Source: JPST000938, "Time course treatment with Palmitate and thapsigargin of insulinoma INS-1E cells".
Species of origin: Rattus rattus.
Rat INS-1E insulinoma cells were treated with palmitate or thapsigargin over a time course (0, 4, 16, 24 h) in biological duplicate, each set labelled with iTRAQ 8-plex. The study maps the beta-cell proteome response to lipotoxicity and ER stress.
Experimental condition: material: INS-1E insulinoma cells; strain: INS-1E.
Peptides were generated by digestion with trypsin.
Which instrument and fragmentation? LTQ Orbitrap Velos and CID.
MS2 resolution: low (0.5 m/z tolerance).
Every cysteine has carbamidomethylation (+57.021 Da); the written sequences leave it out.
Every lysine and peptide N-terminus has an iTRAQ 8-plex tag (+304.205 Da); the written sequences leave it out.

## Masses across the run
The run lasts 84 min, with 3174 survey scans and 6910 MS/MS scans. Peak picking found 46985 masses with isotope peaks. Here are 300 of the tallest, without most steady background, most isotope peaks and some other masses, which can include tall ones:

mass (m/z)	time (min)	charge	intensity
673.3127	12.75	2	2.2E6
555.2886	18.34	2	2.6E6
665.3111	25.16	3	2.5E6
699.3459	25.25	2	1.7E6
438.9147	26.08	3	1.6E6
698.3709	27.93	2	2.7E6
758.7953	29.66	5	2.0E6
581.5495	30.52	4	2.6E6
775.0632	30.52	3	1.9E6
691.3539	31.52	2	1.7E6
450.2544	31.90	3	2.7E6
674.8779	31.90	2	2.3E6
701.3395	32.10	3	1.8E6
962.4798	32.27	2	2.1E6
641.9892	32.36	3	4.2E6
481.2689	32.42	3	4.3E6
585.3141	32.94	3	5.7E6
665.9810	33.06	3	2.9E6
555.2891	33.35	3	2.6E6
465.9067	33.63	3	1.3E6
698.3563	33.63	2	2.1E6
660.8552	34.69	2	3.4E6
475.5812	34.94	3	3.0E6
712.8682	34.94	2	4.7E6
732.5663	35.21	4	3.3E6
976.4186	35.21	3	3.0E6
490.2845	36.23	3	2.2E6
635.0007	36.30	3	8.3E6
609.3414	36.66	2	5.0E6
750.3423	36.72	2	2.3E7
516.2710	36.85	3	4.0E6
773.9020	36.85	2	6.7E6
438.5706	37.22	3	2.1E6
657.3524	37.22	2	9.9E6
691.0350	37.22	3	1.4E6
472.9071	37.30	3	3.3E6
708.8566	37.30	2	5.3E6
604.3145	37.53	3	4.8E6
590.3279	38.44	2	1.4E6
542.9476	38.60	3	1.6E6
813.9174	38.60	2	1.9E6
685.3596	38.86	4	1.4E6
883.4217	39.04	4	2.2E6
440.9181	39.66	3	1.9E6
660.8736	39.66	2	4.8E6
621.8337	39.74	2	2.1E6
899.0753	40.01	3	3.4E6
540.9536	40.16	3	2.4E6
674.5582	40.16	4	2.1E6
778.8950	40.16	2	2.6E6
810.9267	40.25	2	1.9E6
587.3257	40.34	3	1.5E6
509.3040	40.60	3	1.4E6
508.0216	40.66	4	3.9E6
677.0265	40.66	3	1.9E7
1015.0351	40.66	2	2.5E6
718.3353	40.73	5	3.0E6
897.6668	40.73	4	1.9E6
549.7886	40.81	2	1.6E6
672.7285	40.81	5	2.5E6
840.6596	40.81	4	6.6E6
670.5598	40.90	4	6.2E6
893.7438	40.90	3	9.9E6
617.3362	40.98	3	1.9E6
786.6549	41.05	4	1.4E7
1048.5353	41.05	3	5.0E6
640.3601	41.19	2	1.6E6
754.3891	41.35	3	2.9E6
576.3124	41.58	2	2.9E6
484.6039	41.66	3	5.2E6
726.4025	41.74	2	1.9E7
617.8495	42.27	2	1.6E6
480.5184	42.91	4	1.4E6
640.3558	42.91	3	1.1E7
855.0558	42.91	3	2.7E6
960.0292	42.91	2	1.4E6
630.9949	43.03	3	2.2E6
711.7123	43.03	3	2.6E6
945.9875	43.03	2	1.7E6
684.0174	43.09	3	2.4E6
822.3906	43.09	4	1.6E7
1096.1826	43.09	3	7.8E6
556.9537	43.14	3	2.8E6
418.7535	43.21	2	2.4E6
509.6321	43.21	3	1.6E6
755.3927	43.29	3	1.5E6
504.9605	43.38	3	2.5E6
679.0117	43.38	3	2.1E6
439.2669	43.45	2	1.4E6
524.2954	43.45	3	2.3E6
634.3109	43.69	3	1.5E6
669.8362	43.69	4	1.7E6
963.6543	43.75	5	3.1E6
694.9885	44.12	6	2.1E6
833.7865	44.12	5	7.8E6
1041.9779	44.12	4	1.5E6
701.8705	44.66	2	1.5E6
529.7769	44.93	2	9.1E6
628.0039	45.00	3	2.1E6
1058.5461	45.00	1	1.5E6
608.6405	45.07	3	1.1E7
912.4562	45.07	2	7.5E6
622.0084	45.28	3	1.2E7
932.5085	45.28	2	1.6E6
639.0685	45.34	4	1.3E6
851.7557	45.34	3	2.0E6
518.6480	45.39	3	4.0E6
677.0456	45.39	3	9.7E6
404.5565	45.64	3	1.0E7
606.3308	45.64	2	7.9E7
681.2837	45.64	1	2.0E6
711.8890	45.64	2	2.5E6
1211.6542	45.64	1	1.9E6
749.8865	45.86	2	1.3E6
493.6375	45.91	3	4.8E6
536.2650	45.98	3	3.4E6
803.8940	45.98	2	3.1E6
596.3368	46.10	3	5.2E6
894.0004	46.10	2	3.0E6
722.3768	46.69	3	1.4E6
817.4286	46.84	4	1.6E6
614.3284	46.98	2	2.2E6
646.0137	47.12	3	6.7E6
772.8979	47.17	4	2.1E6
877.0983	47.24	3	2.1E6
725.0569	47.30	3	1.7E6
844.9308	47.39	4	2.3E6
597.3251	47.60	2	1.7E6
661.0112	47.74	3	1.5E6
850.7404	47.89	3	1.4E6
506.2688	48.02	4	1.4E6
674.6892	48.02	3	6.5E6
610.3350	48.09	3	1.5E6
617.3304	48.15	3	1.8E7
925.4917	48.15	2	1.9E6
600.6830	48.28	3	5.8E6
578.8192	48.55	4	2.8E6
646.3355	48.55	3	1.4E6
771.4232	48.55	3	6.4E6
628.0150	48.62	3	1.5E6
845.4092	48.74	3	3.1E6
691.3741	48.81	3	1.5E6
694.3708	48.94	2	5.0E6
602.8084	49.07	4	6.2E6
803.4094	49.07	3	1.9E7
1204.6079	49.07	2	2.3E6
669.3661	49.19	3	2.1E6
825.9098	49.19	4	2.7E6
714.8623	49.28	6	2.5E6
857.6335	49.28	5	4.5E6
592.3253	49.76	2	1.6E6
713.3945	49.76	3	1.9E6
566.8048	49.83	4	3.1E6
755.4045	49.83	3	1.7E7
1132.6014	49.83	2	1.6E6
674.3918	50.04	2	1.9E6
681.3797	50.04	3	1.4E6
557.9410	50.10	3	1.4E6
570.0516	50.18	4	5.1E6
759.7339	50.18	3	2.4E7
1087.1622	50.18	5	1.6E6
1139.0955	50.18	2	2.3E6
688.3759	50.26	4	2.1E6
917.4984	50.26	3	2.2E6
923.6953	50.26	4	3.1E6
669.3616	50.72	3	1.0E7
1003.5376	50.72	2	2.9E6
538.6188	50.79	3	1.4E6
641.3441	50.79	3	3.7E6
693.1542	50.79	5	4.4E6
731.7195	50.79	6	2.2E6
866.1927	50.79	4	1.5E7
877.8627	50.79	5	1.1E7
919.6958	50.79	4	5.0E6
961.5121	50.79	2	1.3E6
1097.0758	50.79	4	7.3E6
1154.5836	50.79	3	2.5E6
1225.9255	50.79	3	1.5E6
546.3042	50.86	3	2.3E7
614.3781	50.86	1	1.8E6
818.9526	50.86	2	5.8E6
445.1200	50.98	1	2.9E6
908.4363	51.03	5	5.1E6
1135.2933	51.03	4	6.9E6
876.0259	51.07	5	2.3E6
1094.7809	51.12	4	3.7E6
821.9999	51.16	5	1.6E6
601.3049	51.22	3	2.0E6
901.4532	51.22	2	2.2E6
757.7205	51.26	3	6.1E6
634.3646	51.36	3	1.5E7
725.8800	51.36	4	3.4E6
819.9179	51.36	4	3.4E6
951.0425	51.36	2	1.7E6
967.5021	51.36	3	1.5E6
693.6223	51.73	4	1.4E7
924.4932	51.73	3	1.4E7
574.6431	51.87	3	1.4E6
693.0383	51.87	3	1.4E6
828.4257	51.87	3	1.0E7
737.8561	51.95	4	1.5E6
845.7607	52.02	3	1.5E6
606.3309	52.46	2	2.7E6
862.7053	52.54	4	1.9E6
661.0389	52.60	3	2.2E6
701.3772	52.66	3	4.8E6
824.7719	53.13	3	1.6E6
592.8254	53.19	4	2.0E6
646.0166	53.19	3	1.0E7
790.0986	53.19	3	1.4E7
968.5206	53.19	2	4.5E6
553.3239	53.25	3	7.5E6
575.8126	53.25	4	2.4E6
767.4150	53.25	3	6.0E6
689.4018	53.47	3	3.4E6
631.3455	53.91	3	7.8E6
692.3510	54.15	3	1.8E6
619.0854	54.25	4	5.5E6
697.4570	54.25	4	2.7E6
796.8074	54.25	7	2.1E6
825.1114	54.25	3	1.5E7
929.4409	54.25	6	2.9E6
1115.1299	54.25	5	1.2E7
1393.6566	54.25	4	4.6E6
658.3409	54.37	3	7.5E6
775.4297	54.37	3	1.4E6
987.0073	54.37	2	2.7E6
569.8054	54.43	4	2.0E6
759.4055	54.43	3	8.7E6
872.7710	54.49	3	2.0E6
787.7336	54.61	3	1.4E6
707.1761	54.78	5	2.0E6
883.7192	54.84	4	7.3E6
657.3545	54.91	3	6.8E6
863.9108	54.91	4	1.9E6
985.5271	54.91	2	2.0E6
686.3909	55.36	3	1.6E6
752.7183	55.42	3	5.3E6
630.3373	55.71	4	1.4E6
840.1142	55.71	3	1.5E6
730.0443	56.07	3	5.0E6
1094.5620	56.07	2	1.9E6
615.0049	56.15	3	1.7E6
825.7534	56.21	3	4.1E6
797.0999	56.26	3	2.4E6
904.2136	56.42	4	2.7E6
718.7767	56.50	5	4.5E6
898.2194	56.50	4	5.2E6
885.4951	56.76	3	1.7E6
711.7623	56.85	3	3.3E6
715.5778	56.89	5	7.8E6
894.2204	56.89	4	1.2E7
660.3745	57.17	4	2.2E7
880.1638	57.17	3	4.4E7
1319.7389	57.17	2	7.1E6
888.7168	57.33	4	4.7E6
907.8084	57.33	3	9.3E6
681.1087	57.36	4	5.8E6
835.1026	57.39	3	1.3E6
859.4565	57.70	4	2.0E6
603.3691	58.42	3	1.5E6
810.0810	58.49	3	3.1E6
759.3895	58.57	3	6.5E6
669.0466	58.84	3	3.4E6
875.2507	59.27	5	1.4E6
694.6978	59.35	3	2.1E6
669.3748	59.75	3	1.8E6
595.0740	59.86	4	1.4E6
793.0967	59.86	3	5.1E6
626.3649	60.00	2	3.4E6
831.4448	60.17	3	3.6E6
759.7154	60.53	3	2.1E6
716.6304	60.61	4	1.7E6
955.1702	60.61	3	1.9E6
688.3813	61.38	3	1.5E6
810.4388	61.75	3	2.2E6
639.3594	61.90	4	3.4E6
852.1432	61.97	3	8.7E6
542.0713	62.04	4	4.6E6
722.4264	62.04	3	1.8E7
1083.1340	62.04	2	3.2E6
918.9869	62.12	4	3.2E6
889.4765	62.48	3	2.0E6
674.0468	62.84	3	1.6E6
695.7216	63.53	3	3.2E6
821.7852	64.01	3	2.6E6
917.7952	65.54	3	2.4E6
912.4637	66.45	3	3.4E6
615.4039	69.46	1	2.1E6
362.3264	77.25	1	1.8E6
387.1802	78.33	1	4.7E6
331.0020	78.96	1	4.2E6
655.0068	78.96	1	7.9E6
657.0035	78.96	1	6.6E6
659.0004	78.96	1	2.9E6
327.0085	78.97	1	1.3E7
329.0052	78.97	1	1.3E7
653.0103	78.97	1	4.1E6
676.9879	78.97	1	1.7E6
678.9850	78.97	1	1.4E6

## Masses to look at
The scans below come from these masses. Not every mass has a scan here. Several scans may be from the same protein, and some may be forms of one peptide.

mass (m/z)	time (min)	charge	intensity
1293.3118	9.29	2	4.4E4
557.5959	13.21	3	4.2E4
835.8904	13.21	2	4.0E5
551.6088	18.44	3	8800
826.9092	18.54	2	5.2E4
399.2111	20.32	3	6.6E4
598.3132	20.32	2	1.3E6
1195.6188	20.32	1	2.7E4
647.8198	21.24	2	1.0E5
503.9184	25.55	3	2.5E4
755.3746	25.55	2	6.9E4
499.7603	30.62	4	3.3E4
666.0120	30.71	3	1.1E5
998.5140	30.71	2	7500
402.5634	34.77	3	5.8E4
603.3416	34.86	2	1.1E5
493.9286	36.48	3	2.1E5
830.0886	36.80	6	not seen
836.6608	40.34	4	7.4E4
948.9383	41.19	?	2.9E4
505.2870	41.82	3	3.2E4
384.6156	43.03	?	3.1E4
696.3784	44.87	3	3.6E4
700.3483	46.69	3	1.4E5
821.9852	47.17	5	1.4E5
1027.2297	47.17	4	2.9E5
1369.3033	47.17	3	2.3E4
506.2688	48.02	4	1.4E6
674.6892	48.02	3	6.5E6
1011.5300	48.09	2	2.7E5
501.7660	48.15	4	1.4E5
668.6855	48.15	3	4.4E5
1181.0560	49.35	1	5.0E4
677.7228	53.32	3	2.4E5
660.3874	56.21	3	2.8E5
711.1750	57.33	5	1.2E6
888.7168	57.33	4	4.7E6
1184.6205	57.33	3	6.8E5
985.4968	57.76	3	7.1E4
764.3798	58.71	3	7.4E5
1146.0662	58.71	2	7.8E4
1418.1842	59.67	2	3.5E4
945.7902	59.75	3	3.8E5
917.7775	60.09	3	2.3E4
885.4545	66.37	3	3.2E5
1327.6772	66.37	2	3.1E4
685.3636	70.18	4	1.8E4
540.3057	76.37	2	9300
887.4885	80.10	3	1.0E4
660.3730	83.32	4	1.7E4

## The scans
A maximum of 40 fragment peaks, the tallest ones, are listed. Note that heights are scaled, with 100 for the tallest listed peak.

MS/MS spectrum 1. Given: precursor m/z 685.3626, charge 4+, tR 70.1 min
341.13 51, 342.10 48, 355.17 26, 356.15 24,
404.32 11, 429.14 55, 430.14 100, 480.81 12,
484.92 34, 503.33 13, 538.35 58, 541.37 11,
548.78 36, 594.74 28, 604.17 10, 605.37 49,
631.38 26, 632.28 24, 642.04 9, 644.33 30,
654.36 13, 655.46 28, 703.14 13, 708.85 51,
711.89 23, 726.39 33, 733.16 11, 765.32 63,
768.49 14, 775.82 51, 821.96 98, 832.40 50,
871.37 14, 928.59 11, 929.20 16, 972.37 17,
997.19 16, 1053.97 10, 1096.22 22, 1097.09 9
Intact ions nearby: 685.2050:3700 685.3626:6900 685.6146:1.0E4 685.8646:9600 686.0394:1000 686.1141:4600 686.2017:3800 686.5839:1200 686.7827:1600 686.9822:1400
Best hit: VVEYSDVILEVLDARDP[+15.9949]LGCR (70%)
Source protein: G protein nucleolar 3 like (Gnl3l, D3ZMZ9, Rattus norvegicus), if the peptide is right
Matched peaks: b1 = 404.32 | y11(3+) = 430.14 | y8(2+) = 480.81 | b2 = 503.33 | y9(2+) = 538.35 | y14(3+) or b7(2+) = 548.78 | y10(2+) = 594.74 | y11(2+) = 644.33 | y18(3+) = 703.14 | y12(2+) = 708.85 | b10(2+) = 726.39 | y6 = 733.16 | y13(2+) = 765.32 | b11(2+) = 775.82 | y14(2+) = 821.96 | b12(2+) = 832.40 | y15(2+) or y7-18 = 871.37 | y16(2+) = 929.20 | y17(2+) = 972.37 | y18(2+) = 1053.97

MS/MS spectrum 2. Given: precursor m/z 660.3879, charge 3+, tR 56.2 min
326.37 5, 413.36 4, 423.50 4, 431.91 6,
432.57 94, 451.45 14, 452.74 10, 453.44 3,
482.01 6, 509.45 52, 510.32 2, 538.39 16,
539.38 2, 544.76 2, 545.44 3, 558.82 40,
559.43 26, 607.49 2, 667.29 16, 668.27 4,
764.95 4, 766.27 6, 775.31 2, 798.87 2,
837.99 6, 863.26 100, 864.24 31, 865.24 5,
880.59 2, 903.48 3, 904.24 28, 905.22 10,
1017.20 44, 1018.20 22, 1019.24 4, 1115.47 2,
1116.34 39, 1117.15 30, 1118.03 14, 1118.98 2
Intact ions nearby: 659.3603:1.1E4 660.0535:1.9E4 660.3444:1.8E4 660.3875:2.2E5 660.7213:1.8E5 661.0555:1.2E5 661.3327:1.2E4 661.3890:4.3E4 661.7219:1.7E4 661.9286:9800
Best hit: IEDLELVPVESK (99%)
Source protein: Villin-1 (Vil1, A6JVU7, Rattus norvegicus)
Matched peaks: y5(2+) = 432.57 | b5(2+) = 452.74 | b6(2+) = 509.45 | y7(2+) or y2 = 538.39 | b7(2+) = 558.82 | y3 = 667.29 | y3 13C = 668.27 | b11(2+) = 764.95 | y4 = 766.27 | b4 = 775.31 | y5 = 863.26 | y5 13C = 864.24 | b5 = 904.24 | b5 13C = 905.22 | b6 = 1017.20 | b6 13C = 1018.20 | b7 = 1116.34 | b7 13C = 1117.15

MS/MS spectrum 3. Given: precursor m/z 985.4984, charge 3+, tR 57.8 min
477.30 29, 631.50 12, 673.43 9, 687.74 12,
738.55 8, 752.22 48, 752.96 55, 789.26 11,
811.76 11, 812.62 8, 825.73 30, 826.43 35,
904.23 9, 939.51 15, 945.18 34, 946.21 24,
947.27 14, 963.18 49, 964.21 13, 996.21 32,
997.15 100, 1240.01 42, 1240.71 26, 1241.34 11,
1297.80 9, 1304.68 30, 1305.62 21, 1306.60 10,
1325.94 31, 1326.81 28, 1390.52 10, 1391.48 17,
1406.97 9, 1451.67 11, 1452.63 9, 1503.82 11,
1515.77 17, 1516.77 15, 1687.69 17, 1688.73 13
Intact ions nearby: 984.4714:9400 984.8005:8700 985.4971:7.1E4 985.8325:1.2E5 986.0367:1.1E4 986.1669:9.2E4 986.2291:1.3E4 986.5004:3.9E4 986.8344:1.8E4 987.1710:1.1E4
Best hit: GDTVARPLFLEFPEDPSTW[+15.9949]SVDR (20%); alternatively GDTVARPLFLEFPEDP[+15.9949]STWSVDR (15%)
Source protein: Lysosomal alpha-glucosidase (Gaa, Q6P7A9, Rattus norvegicus), if the peptide is right
Matched peaks (first sequence): b2 = 477.30 | b9(2+) = 631.50 | b11(2+) = 752.22 | b12(2+) = 826.43 | y8 = 963.18 | y8 13C = 964.21 | b15(2+) = 996.21 | y21(2+) or b19(2+) = 1240.01 | y11 = 1304.68 | y11 13C = 1305.62 | b22(2+) = 1390.52 | y12 = 1451.67 | y12 13C = 1452.63 | b11 = 1503.82

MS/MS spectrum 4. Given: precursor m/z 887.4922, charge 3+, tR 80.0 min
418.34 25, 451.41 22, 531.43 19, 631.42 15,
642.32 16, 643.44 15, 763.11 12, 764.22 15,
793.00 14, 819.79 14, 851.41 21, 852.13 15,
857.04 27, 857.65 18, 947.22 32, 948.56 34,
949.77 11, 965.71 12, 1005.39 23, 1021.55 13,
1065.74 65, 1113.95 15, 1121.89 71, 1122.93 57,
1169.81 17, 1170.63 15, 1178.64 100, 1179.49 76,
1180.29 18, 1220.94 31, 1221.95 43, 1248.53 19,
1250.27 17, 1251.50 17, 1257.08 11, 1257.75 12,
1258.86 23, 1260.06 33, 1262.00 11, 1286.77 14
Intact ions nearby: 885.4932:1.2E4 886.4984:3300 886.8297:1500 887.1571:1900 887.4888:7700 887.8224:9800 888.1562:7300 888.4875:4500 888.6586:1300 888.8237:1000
Best hit: not identified

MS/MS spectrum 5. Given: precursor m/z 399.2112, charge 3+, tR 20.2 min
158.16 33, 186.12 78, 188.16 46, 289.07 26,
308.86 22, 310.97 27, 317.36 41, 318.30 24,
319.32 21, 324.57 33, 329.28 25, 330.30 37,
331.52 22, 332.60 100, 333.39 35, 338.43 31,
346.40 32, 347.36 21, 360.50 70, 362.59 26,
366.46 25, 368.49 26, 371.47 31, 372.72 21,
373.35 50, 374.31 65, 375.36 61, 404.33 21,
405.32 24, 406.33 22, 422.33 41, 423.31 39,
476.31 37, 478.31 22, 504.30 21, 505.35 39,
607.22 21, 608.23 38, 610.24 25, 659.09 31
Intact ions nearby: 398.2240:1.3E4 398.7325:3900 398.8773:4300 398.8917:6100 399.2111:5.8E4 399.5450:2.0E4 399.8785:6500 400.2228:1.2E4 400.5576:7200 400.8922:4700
Best hit: TLDDSANR (90%)
Source protein: Adenylosuccinate lyase (Adsl, A6HSY1, Rattus norvegicus)
Matched peaks: y2 = 289.07 | b4-18(2+) = 366.46

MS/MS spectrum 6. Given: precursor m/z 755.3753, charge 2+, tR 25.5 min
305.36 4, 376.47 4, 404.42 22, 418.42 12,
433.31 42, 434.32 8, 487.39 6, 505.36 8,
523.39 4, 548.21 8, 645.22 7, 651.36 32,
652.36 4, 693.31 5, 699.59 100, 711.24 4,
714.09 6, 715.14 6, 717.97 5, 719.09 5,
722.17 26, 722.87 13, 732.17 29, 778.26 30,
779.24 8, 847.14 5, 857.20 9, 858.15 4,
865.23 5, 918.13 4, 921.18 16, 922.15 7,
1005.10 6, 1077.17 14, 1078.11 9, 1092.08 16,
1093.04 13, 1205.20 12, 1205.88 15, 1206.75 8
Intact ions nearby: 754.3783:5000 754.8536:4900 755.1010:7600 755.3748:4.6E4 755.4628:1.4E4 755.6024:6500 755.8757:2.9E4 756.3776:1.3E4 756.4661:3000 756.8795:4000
Best hit: LSSADSPDSGNR (99%)
Source protein: Enhancer trap locus 4 (Etl4, A0A8I6GEH8, Rattus norvegicus)
Matched peaks: b1 = 418.42 | y4 = 433.31 | y4 13C = 434.32 | b2-18 = 487.39 | b2 = 505.36 | y5 = 548.21 | y7-17 = 715.14 | y7 = 732.17 | b5 = 778.26 | b5 13C = 779.24 | b6 = 865.23 | y9 = 918.13

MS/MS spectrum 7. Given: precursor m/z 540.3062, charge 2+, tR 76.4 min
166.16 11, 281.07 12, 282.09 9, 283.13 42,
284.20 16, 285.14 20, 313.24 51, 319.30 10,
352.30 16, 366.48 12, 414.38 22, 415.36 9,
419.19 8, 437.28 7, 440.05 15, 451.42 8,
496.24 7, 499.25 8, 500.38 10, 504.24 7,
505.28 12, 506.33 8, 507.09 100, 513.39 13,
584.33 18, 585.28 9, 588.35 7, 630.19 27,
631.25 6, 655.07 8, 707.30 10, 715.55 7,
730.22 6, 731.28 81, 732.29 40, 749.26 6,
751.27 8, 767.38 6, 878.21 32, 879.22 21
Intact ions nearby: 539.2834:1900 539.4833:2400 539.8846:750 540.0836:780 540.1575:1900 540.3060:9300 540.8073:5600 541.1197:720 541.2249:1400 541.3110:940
Best hit: unassigned

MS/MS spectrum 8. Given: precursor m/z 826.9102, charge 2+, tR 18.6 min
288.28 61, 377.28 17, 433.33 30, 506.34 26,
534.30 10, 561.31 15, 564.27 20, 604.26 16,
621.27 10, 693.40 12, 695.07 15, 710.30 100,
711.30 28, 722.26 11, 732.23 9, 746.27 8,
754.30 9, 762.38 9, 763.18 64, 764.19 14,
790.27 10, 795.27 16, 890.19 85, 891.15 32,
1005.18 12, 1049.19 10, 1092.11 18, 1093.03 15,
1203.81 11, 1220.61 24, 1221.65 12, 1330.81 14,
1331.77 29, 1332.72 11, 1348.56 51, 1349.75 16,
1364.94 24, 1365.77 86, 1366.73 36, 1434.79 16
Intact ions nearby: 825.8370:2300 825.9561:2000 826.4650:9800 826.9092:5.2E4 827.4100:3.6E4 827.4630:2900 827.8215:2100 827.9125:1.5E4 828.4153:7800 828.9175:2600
Best hit: QQSDASQGSGDLR (99%)
Source protein: S-adenosylmethionine decarboxylase proenzyme (Amd1, P17708, Rattus norvegicus)
Matched peaks: y2 = 288.28 | b1 = 433.33 | b2 = 561.31 | y6 = 604.26 | y7 = 732.23 | b4-17 = 746.27 | b4 = 763.18 | b4 13C = 764.19 | y9 = 890.19 | y9 13C = 891.15 | y12 = 1220.61 | y12 13C = 1221.65 | b11-17 = 1348.56 | b11-17 13C = 1349.75 | b11 = 1365.77 | b11 13C = 1366.73

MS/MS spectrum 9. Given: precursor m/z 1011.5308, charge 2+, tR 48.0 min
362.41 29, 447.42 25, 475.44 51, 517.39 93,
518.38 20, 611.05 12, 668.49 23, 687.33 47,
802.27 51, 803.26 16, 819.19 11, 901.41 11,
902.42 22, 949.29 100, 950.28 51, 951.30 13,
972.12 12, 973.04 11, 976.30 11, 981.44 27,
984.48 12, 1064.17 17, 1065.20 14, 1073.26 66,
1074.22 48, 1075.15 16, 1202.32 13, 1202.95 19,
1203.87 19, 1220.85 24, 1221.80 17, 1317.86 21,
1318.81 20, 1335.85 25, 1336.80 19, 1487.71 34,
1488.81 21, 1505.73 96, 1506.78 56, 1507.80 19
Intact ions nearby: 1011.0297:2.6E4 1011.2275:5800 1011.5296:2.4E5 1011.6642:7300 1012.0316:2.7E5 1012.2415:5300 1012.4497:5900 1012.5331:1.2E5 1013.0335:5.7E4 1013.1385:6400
Best hit: GIPDDRDGLFDTIQR (99%)
Source protein: ubiquitinyl hydrolase 1 (Usp9x, A0A0G2K2C7, Rattus norvegicus)
Matched peaks: b1 = 362.41 | a2 = 447.42 | b2 = 475.44 | y4 = 517.39 | y4 13C = 518.38 | y10(2+) = 611.05 | y11(2+) = 668.49 | b4 = 687.33 | b5 = 802.27 | b5 13C = 803.26 | y8 = 949.29 | y8 13C = 950.28 | y10 = 1220.85 | y10 13C = 1221.80 | y11 = 1335.85 | y11 13C = 1336.80 | b11-18 = 1487.71 | b11 = 1505.73 | b11 13C = 1506.78

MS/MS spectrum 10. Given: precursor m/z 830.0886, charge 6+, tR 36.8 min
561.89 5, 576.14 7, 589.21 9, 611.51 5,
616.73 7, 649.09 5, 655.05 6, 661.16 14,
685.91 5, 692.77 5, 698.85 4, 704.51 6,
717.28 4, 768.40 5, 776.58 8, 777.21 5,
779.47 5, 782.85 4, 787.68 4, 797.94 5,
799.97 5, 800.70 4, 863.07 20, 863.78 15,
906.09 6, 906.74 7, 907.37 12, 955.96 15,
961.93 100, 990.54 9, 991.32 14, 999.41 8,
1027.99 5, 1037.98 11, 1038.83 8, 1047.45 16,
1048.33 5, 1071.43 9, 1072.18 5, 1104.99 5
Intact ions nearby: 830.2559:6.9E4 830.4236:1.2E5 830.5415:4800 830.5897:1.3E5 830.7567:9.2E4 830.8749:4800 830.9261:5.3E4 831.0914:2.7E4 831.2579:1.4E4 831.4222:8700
Best hit: GKQAEVADQQTTDLPAENGETENQSPASEEEKEAK (90%)
Source protein: High-mobility group nucleosome binding domain 1 (Hmgn1, Q5U1W8, Rattus norvegicus)
Matched peaks: b2-18 = 776.58 | y10(2+) = 863.78 | y11(2+) = 907.37 | y21(3+) = 961.93 | b13(2+) = 991.32 | b14(2+) = 1047.45 | y24(3+) = 1071.43

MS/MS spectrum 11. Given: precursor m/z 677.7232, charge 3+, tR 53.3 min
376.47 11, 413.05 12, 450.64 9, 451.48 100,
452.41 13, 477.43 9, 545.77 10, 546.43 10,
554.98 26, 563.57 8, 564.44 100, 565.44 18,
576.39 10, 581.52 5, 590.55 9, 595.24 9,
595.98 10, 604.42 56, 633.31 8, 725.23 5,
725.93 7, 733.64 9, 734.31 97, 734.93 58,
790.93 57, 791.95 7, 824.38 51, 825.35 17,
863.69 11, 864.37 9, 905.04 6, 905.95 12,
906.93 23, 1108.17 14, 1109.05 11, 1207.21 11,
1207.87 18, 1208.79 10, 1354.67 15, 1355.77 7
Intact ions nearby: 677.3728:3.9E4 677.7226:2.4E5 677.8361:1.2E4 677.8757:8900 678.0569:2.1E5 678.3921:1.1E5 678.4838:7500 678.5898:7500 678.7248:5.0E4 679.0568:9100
Best hit: not identified

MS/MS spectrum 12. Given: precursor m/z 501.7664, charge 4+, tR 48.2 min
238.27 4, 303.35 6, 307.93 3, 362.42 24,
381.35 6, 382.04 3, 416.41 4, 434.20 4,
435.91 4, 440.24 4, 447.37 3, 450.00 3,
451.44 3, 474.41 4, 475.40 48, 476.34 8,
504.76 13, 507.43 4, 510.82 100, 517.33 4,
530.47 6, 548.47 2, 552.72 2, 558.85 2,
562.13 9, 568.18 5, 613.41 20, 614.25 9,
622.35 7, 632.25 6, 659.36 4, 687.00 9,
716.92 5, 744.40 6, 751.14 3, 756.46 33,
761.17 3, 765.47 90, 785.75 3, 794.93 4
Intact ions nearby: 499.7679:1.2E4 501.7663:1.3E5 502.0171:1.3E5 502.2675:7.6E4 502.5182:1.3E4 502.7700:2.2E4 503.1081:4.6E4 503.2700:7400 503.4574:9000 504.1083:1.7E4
Best hit: GIPDDRDGLFD[-18.0106]TIQR (30%); alternatively GIPDDRD[-18.0106]GLFDTIQR (20%); alternatively GIPDD[-18.0106]RDGLFDTIQR (20%); alternatively GIPD[-18.0106]DRDGLFDTIQR (10%)
Source protein: ubiquitinyl hydrolase 1 (Usp9x, A0A0G2K2C7, Rattus norvegicus)
Matched peaks (first sequence): y2 = 303.35 | b1 = 362.42 | y3 = 416.41 | a2 = 447.37 | b2 = 475.40 | b2 13C = 476.34 | y13-18(3+) = 504.76 | y13(3+) = 510.82 | y4 = 517.33 | b9-18(2+) = 613.41 | b9(2+) = 622.35 | b10-18(2+) = 687.00 | y12(2+) = 716.92 | y13-18(2+) = 756.46 | y13(2+) = 765.47 | b12(2+) = 794.93

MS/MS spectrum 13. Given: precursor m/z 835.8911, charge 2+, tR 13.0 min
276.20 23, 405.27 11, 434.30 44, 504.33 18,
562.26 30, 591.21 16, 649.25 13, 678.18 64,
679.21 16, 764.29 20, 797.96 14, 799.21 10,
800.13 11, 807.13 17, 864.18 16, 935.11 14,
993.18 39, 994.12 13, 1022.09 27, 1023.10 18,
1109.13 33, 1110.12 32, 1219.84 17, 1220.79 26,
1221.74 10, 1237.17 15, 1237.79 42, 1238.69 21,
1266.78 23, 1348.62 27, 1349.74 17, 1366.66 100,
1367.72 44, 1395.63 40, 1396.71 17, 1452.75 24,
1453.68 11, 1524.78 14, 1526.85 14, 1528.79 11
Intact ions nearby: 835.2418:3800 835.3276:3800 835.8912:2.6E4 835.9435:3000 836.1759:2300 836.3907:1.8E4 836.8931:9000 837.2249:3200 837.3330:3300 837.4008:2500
Best hit: EQSSQESGEETR (99%)
Source protein: Secretogranin-1 (Chgb, O35314, Rattus norvegicus)
Matched peaks: y2 = 276.20 | y3 = 405.27 | b1 = 434.30 | b2 = 562.26 | y5 = 591.21 | b3 = 649.25 | y6 = 678.18 | y6 13C = 679.21 | y7 = 807.13 | b5 = 864.18 | y8 = 935.11 | b6 = 993.18 | b6 13C = 994.12 | y10 = 1109.13 | y11 = 1237.79 | y11 13C = 1238.69 | b10 = 1395.63 | b10 13C = 1396.71

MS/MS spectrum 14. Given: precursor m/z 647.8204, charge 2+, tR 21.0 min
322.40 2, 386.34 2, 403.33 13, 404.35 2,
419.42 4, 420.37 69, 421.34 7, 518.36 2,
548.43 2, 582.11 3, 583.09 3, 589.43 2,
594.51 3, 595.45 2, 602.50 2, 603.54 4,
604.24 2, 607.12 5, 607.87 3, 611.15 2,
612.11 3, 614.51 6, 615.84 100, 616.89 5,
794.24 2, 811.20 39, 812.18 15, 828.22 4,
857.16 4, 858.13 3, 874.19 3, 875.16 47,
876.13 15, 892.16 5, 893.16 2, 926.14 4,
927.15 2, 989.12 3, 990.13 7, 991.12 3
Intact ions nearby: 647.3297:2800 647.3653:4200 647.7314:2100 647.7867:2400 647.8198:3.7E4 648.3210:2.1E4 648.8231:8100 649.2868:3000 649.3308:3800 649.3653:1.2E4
Best hit: DPM[+15.9949]IDNNR (90%)
Source protein: Protein arginine N-methyltransferase 5 (Prmt5, A6KGU5, Rattus norvegicus)
Matched peaks: y3 = 403.33 | y3 13C = 404.35 | b1 = 420.37 | b1 13C = 421.34 | y4 = 518.36 | y7 = 875.16 | y7 13C = 876.13

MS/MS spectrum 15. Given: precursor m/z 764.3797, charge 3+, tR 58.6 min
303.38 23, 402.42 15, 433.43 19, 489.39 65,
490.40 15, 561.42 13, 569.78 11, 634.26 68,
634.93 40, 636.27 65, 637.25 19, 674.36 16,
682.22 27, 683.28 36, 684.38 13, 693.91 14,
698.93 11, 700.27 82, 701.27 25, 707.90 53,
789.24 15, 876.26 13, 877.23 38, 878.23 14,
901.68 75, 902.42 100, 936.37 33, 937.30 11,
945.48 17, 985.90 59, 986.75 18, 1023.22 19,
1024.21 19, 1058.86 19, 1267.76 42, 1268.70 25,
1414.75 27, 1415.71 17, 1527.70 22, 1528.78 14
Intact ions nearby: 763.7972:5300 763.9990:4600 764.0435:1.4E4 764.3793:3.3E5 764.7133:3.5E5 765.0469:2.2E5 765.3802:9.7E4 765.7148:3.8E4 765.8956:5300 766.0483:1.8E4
Best hit: QQLDSFDEFIQM[+15.9949]SVQR (99%)
Source protein: DNA-directed RNA polymerase subunit beta (Polr2b, A6JCV0, Rattus norvegicus)
Matched peaks: y2 = 303.38 | y3 = 402.42 | b1 = 433.43 | y4 = 489.39 | y4 13C = 490.40 | b2 = 561.42 | b8(2+) = 634.26 | y10(2+) = 634.93 | y5 = 636.27 | y5 13C = 637.25 | b3 = 674.36 | b9-18(2+) = 698.93 | b9(2+) = 707.90 | y7 = 877.23 | y7 13C = 878.23 | b12(2+) = 902.42 | b13-18(2+) = 936.37 | b13(2+) = 945.48 | b14-18(2+) = 985.90 | b15(2+) = 1058.86 | b8 = 1267.76 | b9 = 1414.75 | b10 = 1527.70 | b10 13C = 1528.78

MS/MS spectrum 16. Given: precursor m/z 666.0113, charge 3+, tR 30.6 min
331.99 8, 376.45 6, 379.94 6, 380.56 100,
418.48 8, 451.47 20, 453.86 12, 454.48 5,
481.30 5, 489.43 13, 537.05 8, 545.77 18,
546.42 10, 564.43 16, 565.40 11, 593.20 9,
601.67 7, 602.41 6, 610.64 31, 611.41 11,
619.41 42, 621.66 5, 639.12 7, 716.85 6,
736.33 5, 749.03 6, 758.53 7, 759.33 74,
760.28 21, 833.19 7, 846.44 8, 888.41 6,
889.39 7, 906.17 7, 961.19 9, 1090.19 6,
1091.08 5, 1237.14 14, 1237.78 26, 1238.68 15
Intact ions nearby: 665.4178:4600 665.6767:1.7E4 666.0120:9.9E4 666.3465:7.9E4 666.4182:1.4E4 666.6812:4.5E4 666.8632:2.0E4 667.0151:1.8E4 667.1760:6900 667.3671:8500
Best hit: AIDDNQEM[+15.9949]PPNK (99%)
Source protein: THO complex subunit 2 (Thoc2, A0A0G2K8V3, Rattus norvegicus)
Matched peaks: b1 = 376.45 | y4(2+) = 380.56 | y1 = 451.47 | y5(2+) = 453.86 | b6(2+) = 481.30 | b2 = 489.43 | b7(2+) = 545.77 | b8-18(2+) = 610.64 | b8(2+) = 619.41 | y4 = 759.33 | y4 13C = 760.28 | b5 = 833.19 | y5-18 = 888.41 | y5-17 = 889.39

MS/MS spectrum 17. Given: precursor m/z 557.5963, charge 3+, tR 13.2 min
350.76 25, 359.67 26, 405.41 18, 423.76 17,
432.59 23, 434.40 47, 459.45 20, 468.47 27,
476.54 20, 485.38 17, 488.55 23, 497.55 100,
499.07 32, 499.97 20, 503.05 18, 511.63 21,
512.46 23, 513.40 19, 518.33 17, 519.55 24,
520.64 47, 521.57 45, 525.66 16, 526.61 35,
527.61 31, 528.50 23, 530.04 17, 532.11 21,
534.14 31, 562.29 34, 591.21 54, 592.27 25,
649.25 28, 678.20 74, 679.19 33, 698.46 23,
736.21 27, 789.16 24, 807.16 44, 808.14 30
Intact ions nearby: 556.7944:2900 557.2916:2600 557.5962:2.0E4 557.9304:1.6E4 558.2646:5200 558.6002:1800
Same neutral mass as scan 13, at another charge and at about the same time. The peaks in common include scan 13's b2, b3, y5, y6 and y7.
Best hit: EQSSQESGEETR (99%)
Source protein: Secretogranin-1 (Chgb, O35314, Rattus norvegicus)
Matched peaks: b6(2+) = 497.55 | y9(2+) = 511.63 | y4 = 534.14 | b2 = 562.29 | y5 = 591.21 | y5 13C = 592.27 | b3 = 649.25 | y6 = 678.20 | y6 13C = 679.19 | b10(2+) = 698.46 | b4 = 736.21 | y7 = 807.16 | y7 13C = 808.14

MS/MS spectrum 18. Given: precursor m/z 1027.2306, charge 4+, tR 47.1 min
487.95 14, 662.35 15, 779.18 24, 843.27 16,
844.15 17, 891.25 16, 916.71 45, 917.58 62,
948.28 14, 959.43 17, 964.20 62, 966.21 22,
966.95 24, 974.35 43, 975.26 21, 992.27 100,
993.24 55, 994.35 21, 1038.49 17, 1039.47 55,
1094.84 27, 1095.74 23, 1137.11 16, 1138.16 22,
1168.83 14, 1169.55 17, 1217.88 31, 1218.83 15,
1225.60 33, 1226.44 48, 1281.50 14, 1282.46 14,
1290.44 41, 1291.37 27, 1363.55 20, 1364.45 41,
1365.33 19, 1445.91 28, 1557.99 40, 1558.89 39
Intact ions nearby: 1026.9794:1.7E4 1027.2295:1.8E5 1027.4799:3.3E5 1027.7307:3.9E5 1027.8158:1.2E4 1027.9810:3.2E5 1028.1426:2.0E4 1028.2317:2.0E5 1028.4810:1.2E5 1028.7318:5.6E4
Best hit: ELDQTTPQYM[+15.9949]ENM[+15.9949]EQVFEQCQQFEEKR (99%)
Source protein: Protein kinase C and casein kinase substrate in neurons 2 protein (Pacsin2, Q9QY17, Rattus norvegicus)
Matched peaks: b3 = 662.35 | y9(2+) = 779.18 | b5 = 891.25 | b13(2+) = 959.43 | y19(3+) = 964.20 | y14(2+) = 1094.84 | y15(2+) = 1168.83 | b8 = 1217.88 | b8 13C = 1218.83 | y16(2+) = 1225.60 | y17(2+) = 1290.44 | y18(2+) or b9-17 = 1363.55 | y21(2+) = 1557.99

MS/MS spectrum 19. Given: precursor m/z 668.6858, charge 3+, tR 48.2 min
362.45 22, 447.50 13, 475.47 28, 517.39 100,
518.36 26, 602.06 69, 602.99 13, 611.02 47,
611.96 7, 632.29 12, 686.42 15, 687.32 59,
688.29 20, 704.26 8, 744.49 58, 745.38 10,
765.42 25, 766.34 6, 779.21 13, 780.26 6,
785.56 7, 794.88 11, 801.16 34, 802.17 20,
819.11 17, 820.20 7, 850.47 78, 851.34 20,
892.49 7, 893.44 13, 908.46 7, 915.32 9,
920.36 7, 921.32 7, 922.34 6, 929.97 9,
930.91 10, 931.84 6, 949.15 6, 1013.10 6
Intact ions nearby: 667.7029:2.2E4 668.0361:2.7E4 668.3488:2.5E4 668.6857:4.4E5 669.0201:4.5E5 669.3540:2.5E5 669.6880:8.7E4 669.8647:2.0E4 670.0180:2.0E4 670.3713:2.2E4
Compared with scan 9, this peptide measures about 18.01 Da lighter. Shared peaks include that scan's b4 and y4. Shifted by that mass, divided by the ion's charge: that scan's y10(2+) to 602.06.
Best hit: GIPDDRD[-18.0106]GLFDTIQR (60%); alternatively GIPDD[-18.0106]RDGLFDTIQR (25%)
Source protein: ubiquitinyl hydrolase 1 (Usp9x, A0A0G2K2C7, Rattus norvegicus)
Matched peaks (first sequence): y8(2+) or b2 = 475.47 | y4 = 517.39 | y4 13C = 518.36 | y10(2+) = 602.06 | y5 = 632.29 | b4 = 687.32 | b4 13C = 688.29 | b11(2+) = 744.49 | y13(2+) = 765.42 | y6 = 779.21 | y6 13C = 780.26 | b12(2+) = 794.88 | y7 = 892.49 | b14(2+) = 915.32

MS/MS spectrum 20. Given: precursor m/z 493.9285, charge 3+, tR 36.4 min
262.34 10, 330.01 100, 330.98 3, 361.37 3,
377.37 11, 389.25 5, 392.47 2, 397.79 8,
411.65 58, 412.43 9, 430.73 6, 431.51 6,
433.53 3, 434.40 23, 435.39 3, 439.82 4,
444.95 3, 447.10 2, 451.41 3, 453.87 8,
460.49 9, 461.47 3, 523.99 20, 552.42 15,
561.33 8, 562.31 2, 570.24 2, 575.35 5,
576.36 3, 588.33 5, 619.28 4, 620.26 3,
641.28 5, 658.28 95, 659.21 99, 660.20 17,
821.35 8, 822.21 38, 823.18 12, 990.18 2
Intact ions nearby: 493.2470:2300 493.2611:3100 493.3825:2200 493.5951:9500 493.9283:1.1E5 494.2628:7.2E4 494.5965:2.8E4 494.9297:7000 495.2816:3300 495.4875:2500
Best hit: EPGAYPALDSR (99%)
Source protein: Secretogranin-1 (Chgb, O35314, Rattus norvegicus)
Matched peaks: y2 = 262.34 | y6(2+) = 330.01 | y3 = 377.37 | b5(2+) or y7(2+) = 411.65 | b1 = 434.40 | b1 13C = 435.39 | b6-18(2+) = 451.41 | b6(2+) = 460.49 | y10(2+) = 523.99 | b8(2+) = 552.42 | y5 = 561.33 | y5 13C = 562.31 | b3-18 = 570.24 | b3 = 588.33 | y6 = 658.28 | b4 = 659.21 | b4 13C = 660.20 | y7 = 821.35 | b5 = 822.21 | b5 13C = 823.18

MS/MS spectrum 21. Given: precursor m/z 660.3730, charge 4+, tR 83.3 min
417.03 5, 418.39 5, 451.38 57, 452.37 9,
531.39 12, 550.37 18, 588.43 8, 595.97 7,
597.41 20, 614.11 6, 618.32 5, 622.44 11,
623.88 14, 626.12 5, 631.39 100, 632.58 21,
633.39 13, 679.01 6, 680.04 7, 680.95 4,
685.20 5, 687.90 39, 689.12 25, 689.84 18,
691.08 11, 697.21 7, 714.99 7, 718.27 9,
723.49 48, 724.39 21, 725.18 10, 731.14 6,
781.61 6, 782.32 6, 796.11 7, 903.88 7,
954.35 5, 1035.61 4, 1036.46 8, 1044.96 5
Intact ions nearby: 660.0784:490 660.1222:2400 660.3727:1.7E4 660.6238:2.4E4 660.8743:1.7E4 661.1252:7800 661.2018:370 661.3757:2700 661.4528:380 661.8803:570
Best hit: LISLTDENALAGNEELTVK (99%)
Source protein: Endoplasmin (Hsp90b1, Q66HD0, Rattus norvegicus)
Matched peaks: b1 = 418.39 | y1 = 451.38 | y1 13C = 452.37 | b2 = 531.39 | y2 = 550.37 | y8(2+) = 597.41 | b3 = 618.32 | b9-18(2+) = 622.44 | y9-18(2+) = 623.88 | b9(2+) = 631.39 | b10-18(2+) = 679.01 | b10(2+) = 687.90 | y10(2+) = 689.84 | b11(2+) = 723.49 | y14(2+) = 903.88

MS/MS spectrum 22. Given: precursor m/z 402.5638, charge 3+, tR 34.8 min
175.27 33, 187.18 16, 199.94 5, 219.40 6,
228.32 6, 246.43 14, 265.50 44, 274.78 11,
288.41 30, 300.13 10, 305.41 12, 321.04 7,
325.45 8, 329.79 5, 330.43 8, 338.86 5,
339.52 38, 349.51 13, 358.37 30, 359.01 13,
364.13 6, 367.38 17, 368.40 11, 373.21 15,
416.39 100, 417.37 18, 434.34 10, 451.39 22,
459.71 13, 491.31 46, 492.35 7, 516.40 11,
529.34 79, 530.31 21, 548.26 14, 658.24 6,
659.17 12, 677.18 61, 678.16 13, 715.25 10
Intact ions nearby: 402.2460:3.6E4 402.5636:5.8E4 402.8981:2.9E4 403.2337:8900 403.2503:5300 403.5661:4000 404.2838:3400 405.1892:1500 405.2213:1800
Best hit: EGGELQLR (99%)
Source protein: Lysosomal alpha-glucosidase (Gaa, Q6P7A9, Rattus norvegicus)
Matched peaks: y1 = 175.27 | y4(2+) = 265.50 | y2 = 288.41 | y5(2+) = 329.79 | b4(2+) = 339.52 | y6(2+) = 358.37 | y3 = 416.39 | y3 13C = 417.37 | b1 = 434.34 | b6(2+) = 459.71 | b2 = 491.31 | b2 13C = 492.35 | b7(2+) = 516.40 | y4 = 529.34 | b3 = 548.26 | y5 = 658.24 | b4 = 677.18 | b4 13C = 678.16 | y6 = 715.25

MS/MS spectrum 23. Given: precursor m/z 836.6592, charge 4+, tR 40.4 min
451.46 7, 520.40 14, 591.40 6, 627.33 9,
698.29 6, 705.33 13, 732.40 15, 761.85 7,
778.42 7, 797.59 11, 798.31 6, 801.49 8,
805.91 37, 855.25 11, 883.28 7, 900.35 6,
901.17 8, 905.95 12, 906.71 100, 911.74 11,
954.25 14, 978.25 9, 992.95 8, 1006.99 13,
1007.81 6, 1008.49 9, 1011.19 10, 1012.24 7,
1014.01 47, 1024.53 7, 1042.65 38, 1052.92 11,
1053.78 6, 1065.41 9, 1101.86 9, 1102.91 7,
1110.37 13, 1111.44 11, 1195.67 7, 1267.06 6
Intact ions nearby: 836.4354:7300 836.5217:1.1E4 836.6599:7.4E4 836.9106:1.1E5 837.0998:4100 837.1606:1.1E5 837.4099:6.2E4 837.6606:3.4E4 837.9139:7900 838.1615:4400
Best hit: GYDSAGVGLDGGNDKDW[+31.9898]EANACK (35%)
Source protein: Glutamine--fructose-6-phosphate aminotransferase [isomerizing] 1 (Gfpt1, P82808, Rattus norvegicus), if the peptide is right
Matched peaks: y16(3+) = 797.59 | b5 = 798.31 | b6 = 855.25 | b7 = 954.25 | y6-18 = 978.25 | b15(2+) = 1008.49 | b8 = 1011.19 | b8 13C = 1012.24 | y12(2+) = 1024.53 | y13(2+) = 1052.92 | b16(2+) = 1065.41 | y14-17(2+) or y14-18(2+) = 1101.86 | y14(2+) = 1110.37 | y16(2+) = 1195.67

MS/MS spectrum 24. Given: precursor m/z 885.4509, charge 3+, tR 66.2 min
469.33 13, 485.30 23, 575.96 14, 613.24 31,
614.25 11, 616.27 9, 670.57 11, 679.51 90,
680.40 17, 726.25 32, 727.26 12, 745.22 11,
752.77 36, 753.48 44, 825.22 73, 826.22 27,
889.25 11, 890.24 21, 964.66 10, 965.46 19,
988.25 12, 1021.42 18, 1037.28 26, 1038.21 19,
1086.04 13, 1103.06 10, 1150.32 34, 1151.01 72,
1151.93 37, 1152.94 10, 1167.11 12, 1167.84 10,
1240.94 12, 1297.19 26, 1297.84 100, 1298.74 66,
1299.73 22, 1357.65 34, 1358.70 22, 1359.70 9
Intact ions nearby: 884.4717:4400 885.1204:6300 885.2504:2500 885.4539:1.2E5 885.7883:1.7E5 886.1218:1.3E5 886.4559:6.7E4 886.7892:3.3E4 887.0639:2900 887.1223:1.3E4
Best hit: ELIDDFIFPASNVYLQYM[+15.9949]R (99%)
Source protein: ubiquitinyl hydrolase 1 (Usp9x, A0A0G2K2C7, Rattus norvegicus)
Matched peaks: y3 = 485.30 | b7(2+) = 575.96 | y4 = 613.24 | y4 13C = 614.25 | y11(2+) = 679.51 | y5 = 726.25 | y5 13C = 727.26 | y12(2+) = 752.77 | b12-18(2+) = 825.22 | y6 = 889.25 | b14(2+) = 965.46 | y7 = 988.25 | b15(2+) = 1021.42 | b16(2+) = 1086.04 | b17(2+) = 1167.11 | b18(2+) = 1240.94 | b8 = 1297.84 | b8 13C = 1298.74 | y11 = 1357.65 | y11 13C = 1358.70

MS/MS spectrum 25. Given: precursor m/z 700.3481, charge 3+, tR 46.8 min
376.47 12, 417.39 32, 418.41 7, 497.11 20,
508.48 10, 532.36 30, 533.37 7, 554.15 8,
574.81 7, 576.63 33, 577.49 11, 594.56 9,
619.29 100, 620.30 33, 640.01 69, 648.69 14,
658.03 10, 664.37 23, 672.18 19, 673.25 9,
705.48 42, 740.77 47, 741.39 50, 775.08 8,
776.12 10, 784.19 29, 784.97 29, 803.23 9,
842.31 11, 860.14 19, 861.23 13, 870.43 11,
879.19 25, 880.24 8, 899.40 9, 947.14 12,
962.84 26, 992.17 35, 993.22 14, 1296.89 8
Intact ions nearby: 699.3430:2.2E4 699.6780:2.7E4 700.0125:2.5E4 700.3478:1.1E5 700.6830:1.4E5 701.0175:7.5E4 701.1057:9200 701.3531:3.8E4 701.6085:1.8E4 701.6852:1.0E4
Best hit: ASLSTDICSGLASDGGGAR (99%)
Source protein: non-specific serine/threonine protein kinase (Wnk2, A0A0G2KAS8, Rattus norvegicus)
Matched peaks: b1 = 376.47 | y5 = 417.39 | y5 13C = 418.41 | y6 = 532.36 | y6 13C = 533.37 | y12(2+) = 554.15 | y7 = 619.29 | b10-18(2+) = 640.01 | b10(2+) = 648.69 | y8-18 = 672.18 | y8-18 13C = 673.25 | b11(2+) = 705.48 | b12(2+) = 740.77 | y9 = 803.23 | b15(2+) = 870.43 | b16(2+) = 899.40 | b18(2+) = 962.84 | b10 = 1296.89

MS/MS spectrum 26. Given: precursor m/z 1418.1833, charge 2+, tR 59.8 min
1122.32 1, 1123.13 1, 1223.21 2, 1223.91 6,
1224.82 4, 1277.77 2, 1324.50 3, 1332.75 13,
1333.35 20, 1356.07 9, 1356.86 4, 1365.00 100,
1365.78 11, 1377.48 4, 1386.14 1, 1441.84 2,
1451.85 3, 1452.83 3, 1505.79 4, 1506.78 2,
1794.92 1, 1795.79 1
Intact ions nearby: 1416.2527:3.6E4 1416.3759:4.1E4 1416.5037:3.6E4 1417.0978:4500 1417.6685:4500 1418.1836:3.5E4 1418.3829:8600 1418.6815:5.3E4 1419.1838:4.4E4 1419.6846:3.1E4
Best hit: M[+31.9898]CINSVGNGDIDTPFEVSQFLR (40%)
Source protein: Translin-associated protein X (Tsnax, Q9JHB5, Rattus norvegicus), if the peptide is right
Matched peaks: y10 = 1223.91 | y10 13C = 1224.82 | y12 = 1451.85 | y12 13C = 1452.83

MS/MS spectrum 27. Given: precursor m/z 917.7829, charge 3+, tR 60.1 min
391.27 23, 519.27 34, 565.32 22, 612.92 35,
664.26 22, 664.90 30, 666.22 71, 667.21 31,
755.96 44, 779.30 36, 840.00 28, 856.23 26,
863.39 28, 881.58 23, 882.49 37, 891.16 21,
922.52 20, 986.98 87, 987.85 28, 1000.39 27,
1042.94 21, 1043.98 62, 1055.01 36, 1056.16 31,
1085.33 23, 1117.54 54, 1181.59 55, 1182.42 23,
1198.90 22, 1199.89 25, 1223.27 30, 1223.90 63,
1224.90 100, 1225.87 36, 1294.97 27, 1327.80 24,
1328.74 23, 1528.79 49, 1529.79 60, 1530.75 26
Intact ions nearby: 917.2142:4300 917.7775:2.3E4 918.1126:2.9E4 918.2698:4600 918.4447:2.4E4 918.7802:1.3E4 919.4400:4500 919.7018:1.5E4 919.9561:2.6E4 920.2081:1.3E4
Best hit: LM[+15.9949]YQNDLESNPAFEIFQSER (90%)
Source protein: Schlafen family member 13 (Slfn13, Q5U311, Rattus norvegicus)
Matched peaks: y3 = 391.27 | y4 = 519.27 | b2 = 565.32 | b8(2+) = 664.26 | y5 = 666.22 | y5 13C = 667.21 | b10-18(2+) = 755.96 | y6 = 779.30 | b12-18(2+) = 840.00 | b4 = 856.23 | b13(2+) = 922.52 | b14(2+) = 986.98 | b15(2+) = 1043.98 | b6 or y18-18(2+) = 1085.33 | b16(2+) = 1117.54 | b18(2+) = 1224.90 | b8 = 1327.80 | b8 13C = 1328.74 | b10 = 1528.79

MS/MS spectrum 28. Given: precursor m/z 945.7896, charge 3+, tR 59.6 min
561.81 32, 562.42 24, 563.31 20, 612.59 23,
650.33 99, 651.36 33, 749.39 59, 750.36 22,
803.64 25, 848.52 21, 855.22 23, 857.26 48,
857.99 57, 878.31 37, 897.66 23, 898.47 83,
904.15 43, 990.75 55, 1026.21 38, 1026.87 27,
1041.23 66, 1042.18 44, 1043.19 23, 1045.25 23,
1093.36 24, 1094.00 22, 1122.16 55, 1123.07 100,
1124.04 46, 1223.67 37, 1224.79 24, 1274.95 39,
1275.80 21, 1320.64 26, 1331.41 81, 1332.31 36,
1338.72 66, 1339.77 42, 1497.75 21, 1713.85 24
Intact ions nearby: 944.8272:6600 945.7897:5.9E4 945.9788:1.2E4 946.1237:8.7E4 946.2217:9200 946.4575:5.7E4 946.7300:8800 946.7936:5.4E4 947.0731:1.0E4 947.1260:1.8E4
Best hit: M[+31.9898]CINSVGNGDIDTPFEVSQFLR (35%)
Source protein: Translin-associated protein X (Tsnax, Q9JHB5, Rattus norvegicus), if the peptide is right
Matched peaks: y9(2+) = 561.81 | y10(2+) = 612.59 | y5 = 650.33 | y5 13C = 651.36 | y6 = 749.39 | y6 13C = 750.36 | y14-18(2+) = 803.64 | b13-18(2+) = 848.52 | b4 = 855.22 | b13(2+) = 857.26 | y7 = 878.31 | y18(2+) = 990.75 | b6 = 1041.23 | b6 13C = 1042.18 | b17(2+) = 1093.36 | y10 = 1223.67 | y10 13C = 1224.79 | b20(2+) = 1274.95 | y11-18 = 1320.64 | b21(2+) = 1331.41 | y11 = 1338.72 | y11 13C = 1339.77 | b11 = 1497.75 | b13 = 1713.85

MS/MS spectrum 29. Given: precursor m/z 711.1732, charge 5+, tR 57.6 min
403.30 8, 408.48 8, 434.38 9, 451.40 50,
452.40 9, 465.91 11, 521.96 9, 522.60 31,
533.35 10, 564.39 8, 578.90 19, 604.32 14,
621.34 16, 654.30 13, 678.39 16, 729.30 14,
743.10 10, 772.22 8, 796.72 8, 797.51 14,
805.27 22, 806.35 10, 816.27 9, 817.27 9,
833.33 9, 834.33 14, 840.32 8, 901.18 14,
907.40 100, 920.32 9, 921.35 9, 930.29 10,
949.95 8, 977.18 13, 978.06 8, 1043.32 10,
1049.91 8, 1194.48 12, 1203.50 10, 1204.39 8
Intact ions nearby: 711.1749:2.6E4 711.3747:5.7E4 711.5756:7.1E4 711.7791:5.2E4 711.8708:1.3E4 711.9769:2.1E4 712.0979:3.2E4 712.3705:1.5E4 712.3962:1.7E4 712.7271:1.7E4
Best hit: EVATQPLTQDLLSHEDCYILDQGGLK (99%)
Source protein: Villin-1 (Vil1, A6JVU7, Rattus norvegicus)
Matched peaks: y1 = 451.40 | y1 13C = 452.40 | b7(2+) = 522.60 | b2 = 533.35 | y2 = 564.39 | b3 or y3-17 = 604.32 | y3 = 621.34 | y4 = 678.39 | b5-17 = 816.27 | b5 = 833.33 | y21(3+) = 907.40 | y6 = 921.35 | b6 = 930.29 | y22(3+) = 949.95 | b7 = 1043.32 | b18(2+) = 1203.50

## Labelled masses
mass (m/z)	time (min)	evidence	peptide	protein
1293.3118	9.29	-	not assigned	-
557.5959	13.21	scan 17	EQSSQESGEETR	Chgb
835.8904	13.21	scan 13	EQSSQESGEETR	Chgb
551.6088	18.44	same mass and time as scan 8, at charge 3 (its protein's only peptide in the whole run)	QQSDASQGSGDLR	Amd1 (rests on one peptide)
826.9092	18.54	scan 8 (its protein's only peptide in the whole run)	QQSDASQGSGDLR	Amd1 (rests on one peptide)
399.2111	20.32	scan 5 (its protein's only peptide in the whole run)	TLDDSANR	Adsl (rests on one peptide)
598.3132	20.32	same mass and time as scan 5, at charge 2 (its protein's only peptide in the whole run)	TLDDSANR	Adsl (rests on one peptide)
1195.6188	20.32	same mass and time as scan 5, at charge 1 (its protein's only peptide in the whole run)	TLDDSANR	Adsl (rests on one peptide)
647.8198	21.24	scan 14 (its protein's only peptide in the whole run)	DPM[+15.9949]IDNNR	Prmt5 (rests on one peptide)
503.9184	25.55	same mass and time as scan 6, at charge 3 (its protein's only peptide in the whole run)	LSSADSPDSGNR	Etl4 (rests on one peptide)
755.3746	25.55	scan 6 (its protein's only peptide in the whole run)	LSSADSPDSGNR	Etl4 (rests on one peptide)
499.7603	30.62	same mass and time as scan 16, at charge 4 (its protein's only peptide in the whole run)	AIDDNQEM[+15.9949]PPNK	Thoc2 (rests on one peptide)
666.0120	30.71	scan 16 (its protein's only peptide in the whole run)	AIDDNQEM[+15.9949]PPNK	Thoc2 (rests on one peptide)
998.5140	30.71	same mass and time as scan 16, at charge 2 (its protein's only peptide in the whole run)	AIDDNQEM[+15.9949]PPNK	Thoc2 (rests on one peptide)
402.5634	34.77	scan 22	EGGELQLR	Gaa
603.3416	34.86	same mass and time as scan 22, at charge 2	EGGELQLR	Gaa
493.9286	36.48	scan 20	EPGAYPALDSR	Chgb
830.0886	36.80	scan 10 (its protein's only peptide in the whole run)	GKQAEVADQQTTDLPAENGETENQSPASEEEKEAK	Hmgn1 (rests on one peptide)
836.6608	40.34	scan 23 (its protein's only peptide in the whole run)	GYDSAGVGLDGGNDKDW[+31.9898]EANACK (only a guess)	Gfpt1, if the peptide is right (rests on one peptide)
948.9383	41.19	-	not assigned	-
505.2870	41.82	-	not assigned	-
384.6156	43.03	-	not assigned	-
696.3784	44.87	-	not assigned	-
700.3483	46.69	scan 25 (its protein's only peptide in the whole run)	ASLSTDICSGLASDGGGAR	Wnk2 (rests on one peptide)
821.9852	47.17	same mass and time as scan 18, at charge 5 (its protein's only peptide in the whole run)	ELDQTTPQYM[+15.9949]ENM[+15.9949]EQVFEQCQQFEEKR	Pacsin2 (rests on one peptide)
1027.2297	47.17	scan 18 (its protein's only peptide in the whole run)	ELDQTTPQYM[+15.9949]ENM[+15.9949]EQVFEQCQQFEEKR	Pacsin2 (rests on one peptide)
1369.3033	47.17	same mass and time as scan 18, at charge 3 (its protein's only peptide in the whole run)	ELDQTTPQYM[+15.9949]ENM[+15.9949]EQVFEQCQQFEEKR	Pacsin2 (rests on one peptide)
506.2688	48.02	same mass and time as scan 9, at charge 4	GIPDDRDGLFDTIQR	Usp9x
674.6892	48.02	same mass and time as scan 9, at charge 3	GIPDDRDGLFDTIQR	Usp9x
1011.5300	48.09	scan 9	GIPDDRDGLFDTIQR	Usp9x
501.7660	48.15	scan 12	GIPDDRDGLFD[-18.0106]TIQR (site uncertain)	Usp9x
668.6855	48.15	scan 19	GIPDDRD[-18.0106]GLFDTIQR (site uncertain)	Usp9x
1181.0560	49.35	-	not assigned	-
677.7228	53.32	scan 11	not assigned	-
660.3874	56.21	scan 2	IEDLELVPVESK	Vil1
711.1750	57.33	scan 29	EVATQPLTQDLLSHEDCYILDQGGLK	Vil1
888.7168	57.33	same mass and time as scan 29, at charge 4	EVATQPLTQDLLSHEDCYILDQGGLK	Vil1
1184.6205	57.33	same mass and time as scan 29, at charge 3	EVATQPLTQDLLSHEDCYILDQGGLK	Vil1
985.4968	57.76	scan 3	GDTVARPLFLEFPEDPSTW[+15.9949]SVDR (only a guess)	Gaa, if the peptide is right
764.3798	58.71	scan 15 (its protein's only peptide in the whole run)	QQLDSFDEFIQM[+15.9949]SVQR	Polr2b (rests on one peptide)
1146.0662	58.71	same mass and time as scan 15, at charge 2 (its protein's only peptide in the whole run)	QQLDSFDEFIQM[+15.9949]SVQR	Polr2b (rests on one peptide)
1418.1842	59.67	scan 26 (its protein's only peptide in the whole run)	M[+31.9898]CINSVGNGDIDTPFEVSQFLR (only a guess)	Tsnax, if the peptide is right (rests on one peptide)
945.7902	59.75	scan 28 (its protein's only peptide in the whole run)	M[+31.9898]CINSVGNGDIDTPFEVSQFLR (only a guess)	Tsnax, if the peptide is right (rests on one peptide)
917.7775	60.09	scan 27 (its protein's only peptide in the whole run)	LM[+15.9949]YQNDLESNPAFEIFQSER	Slfn13 (rests on one peptide)
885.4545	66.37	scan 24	ELIDDFIFPASNVYLQYM[+15.9949]R	Usp9x
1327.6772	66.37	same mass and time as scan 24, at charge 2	ELIDDFIFPASNVYLQYM[+15.9949]R	Usp9x
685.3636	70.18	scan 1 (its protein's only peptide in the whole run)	VVEYSDVILEVLDARDP[+15.9949]LGCR (uncertain)	Gnl3l, if the peptide is right (rests on one peptide)
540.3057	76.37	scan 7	not assigned	-
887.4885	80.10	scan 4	not assigned	-
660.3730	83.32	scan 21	LISLTDENALAGNEELTVK	Hsp90b1

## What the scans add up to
- Scans 2 and 29: 2 peptides of Villin-1 (Vil1, A6JVU7, Rattus norvegicus). These scans cover residues 269-294 and 405-416 of its 827 residues.
- Scans 9, 12, 19 and 24: 2 peptides of ubiquitinyl hydrolase 1 (Usp9x, A0A0G2K2C7, Rattus norvegicus). These scans cover residues 1466-1484 and 2366-2380 of its 2559 residues.
- Scans 13, 17 and 20: 2 peptides of Secretogranin-1 (Chgb, O35314, Rattus norvegicus). These scans cover residues 230-241 and 420-430 of its 675 residues.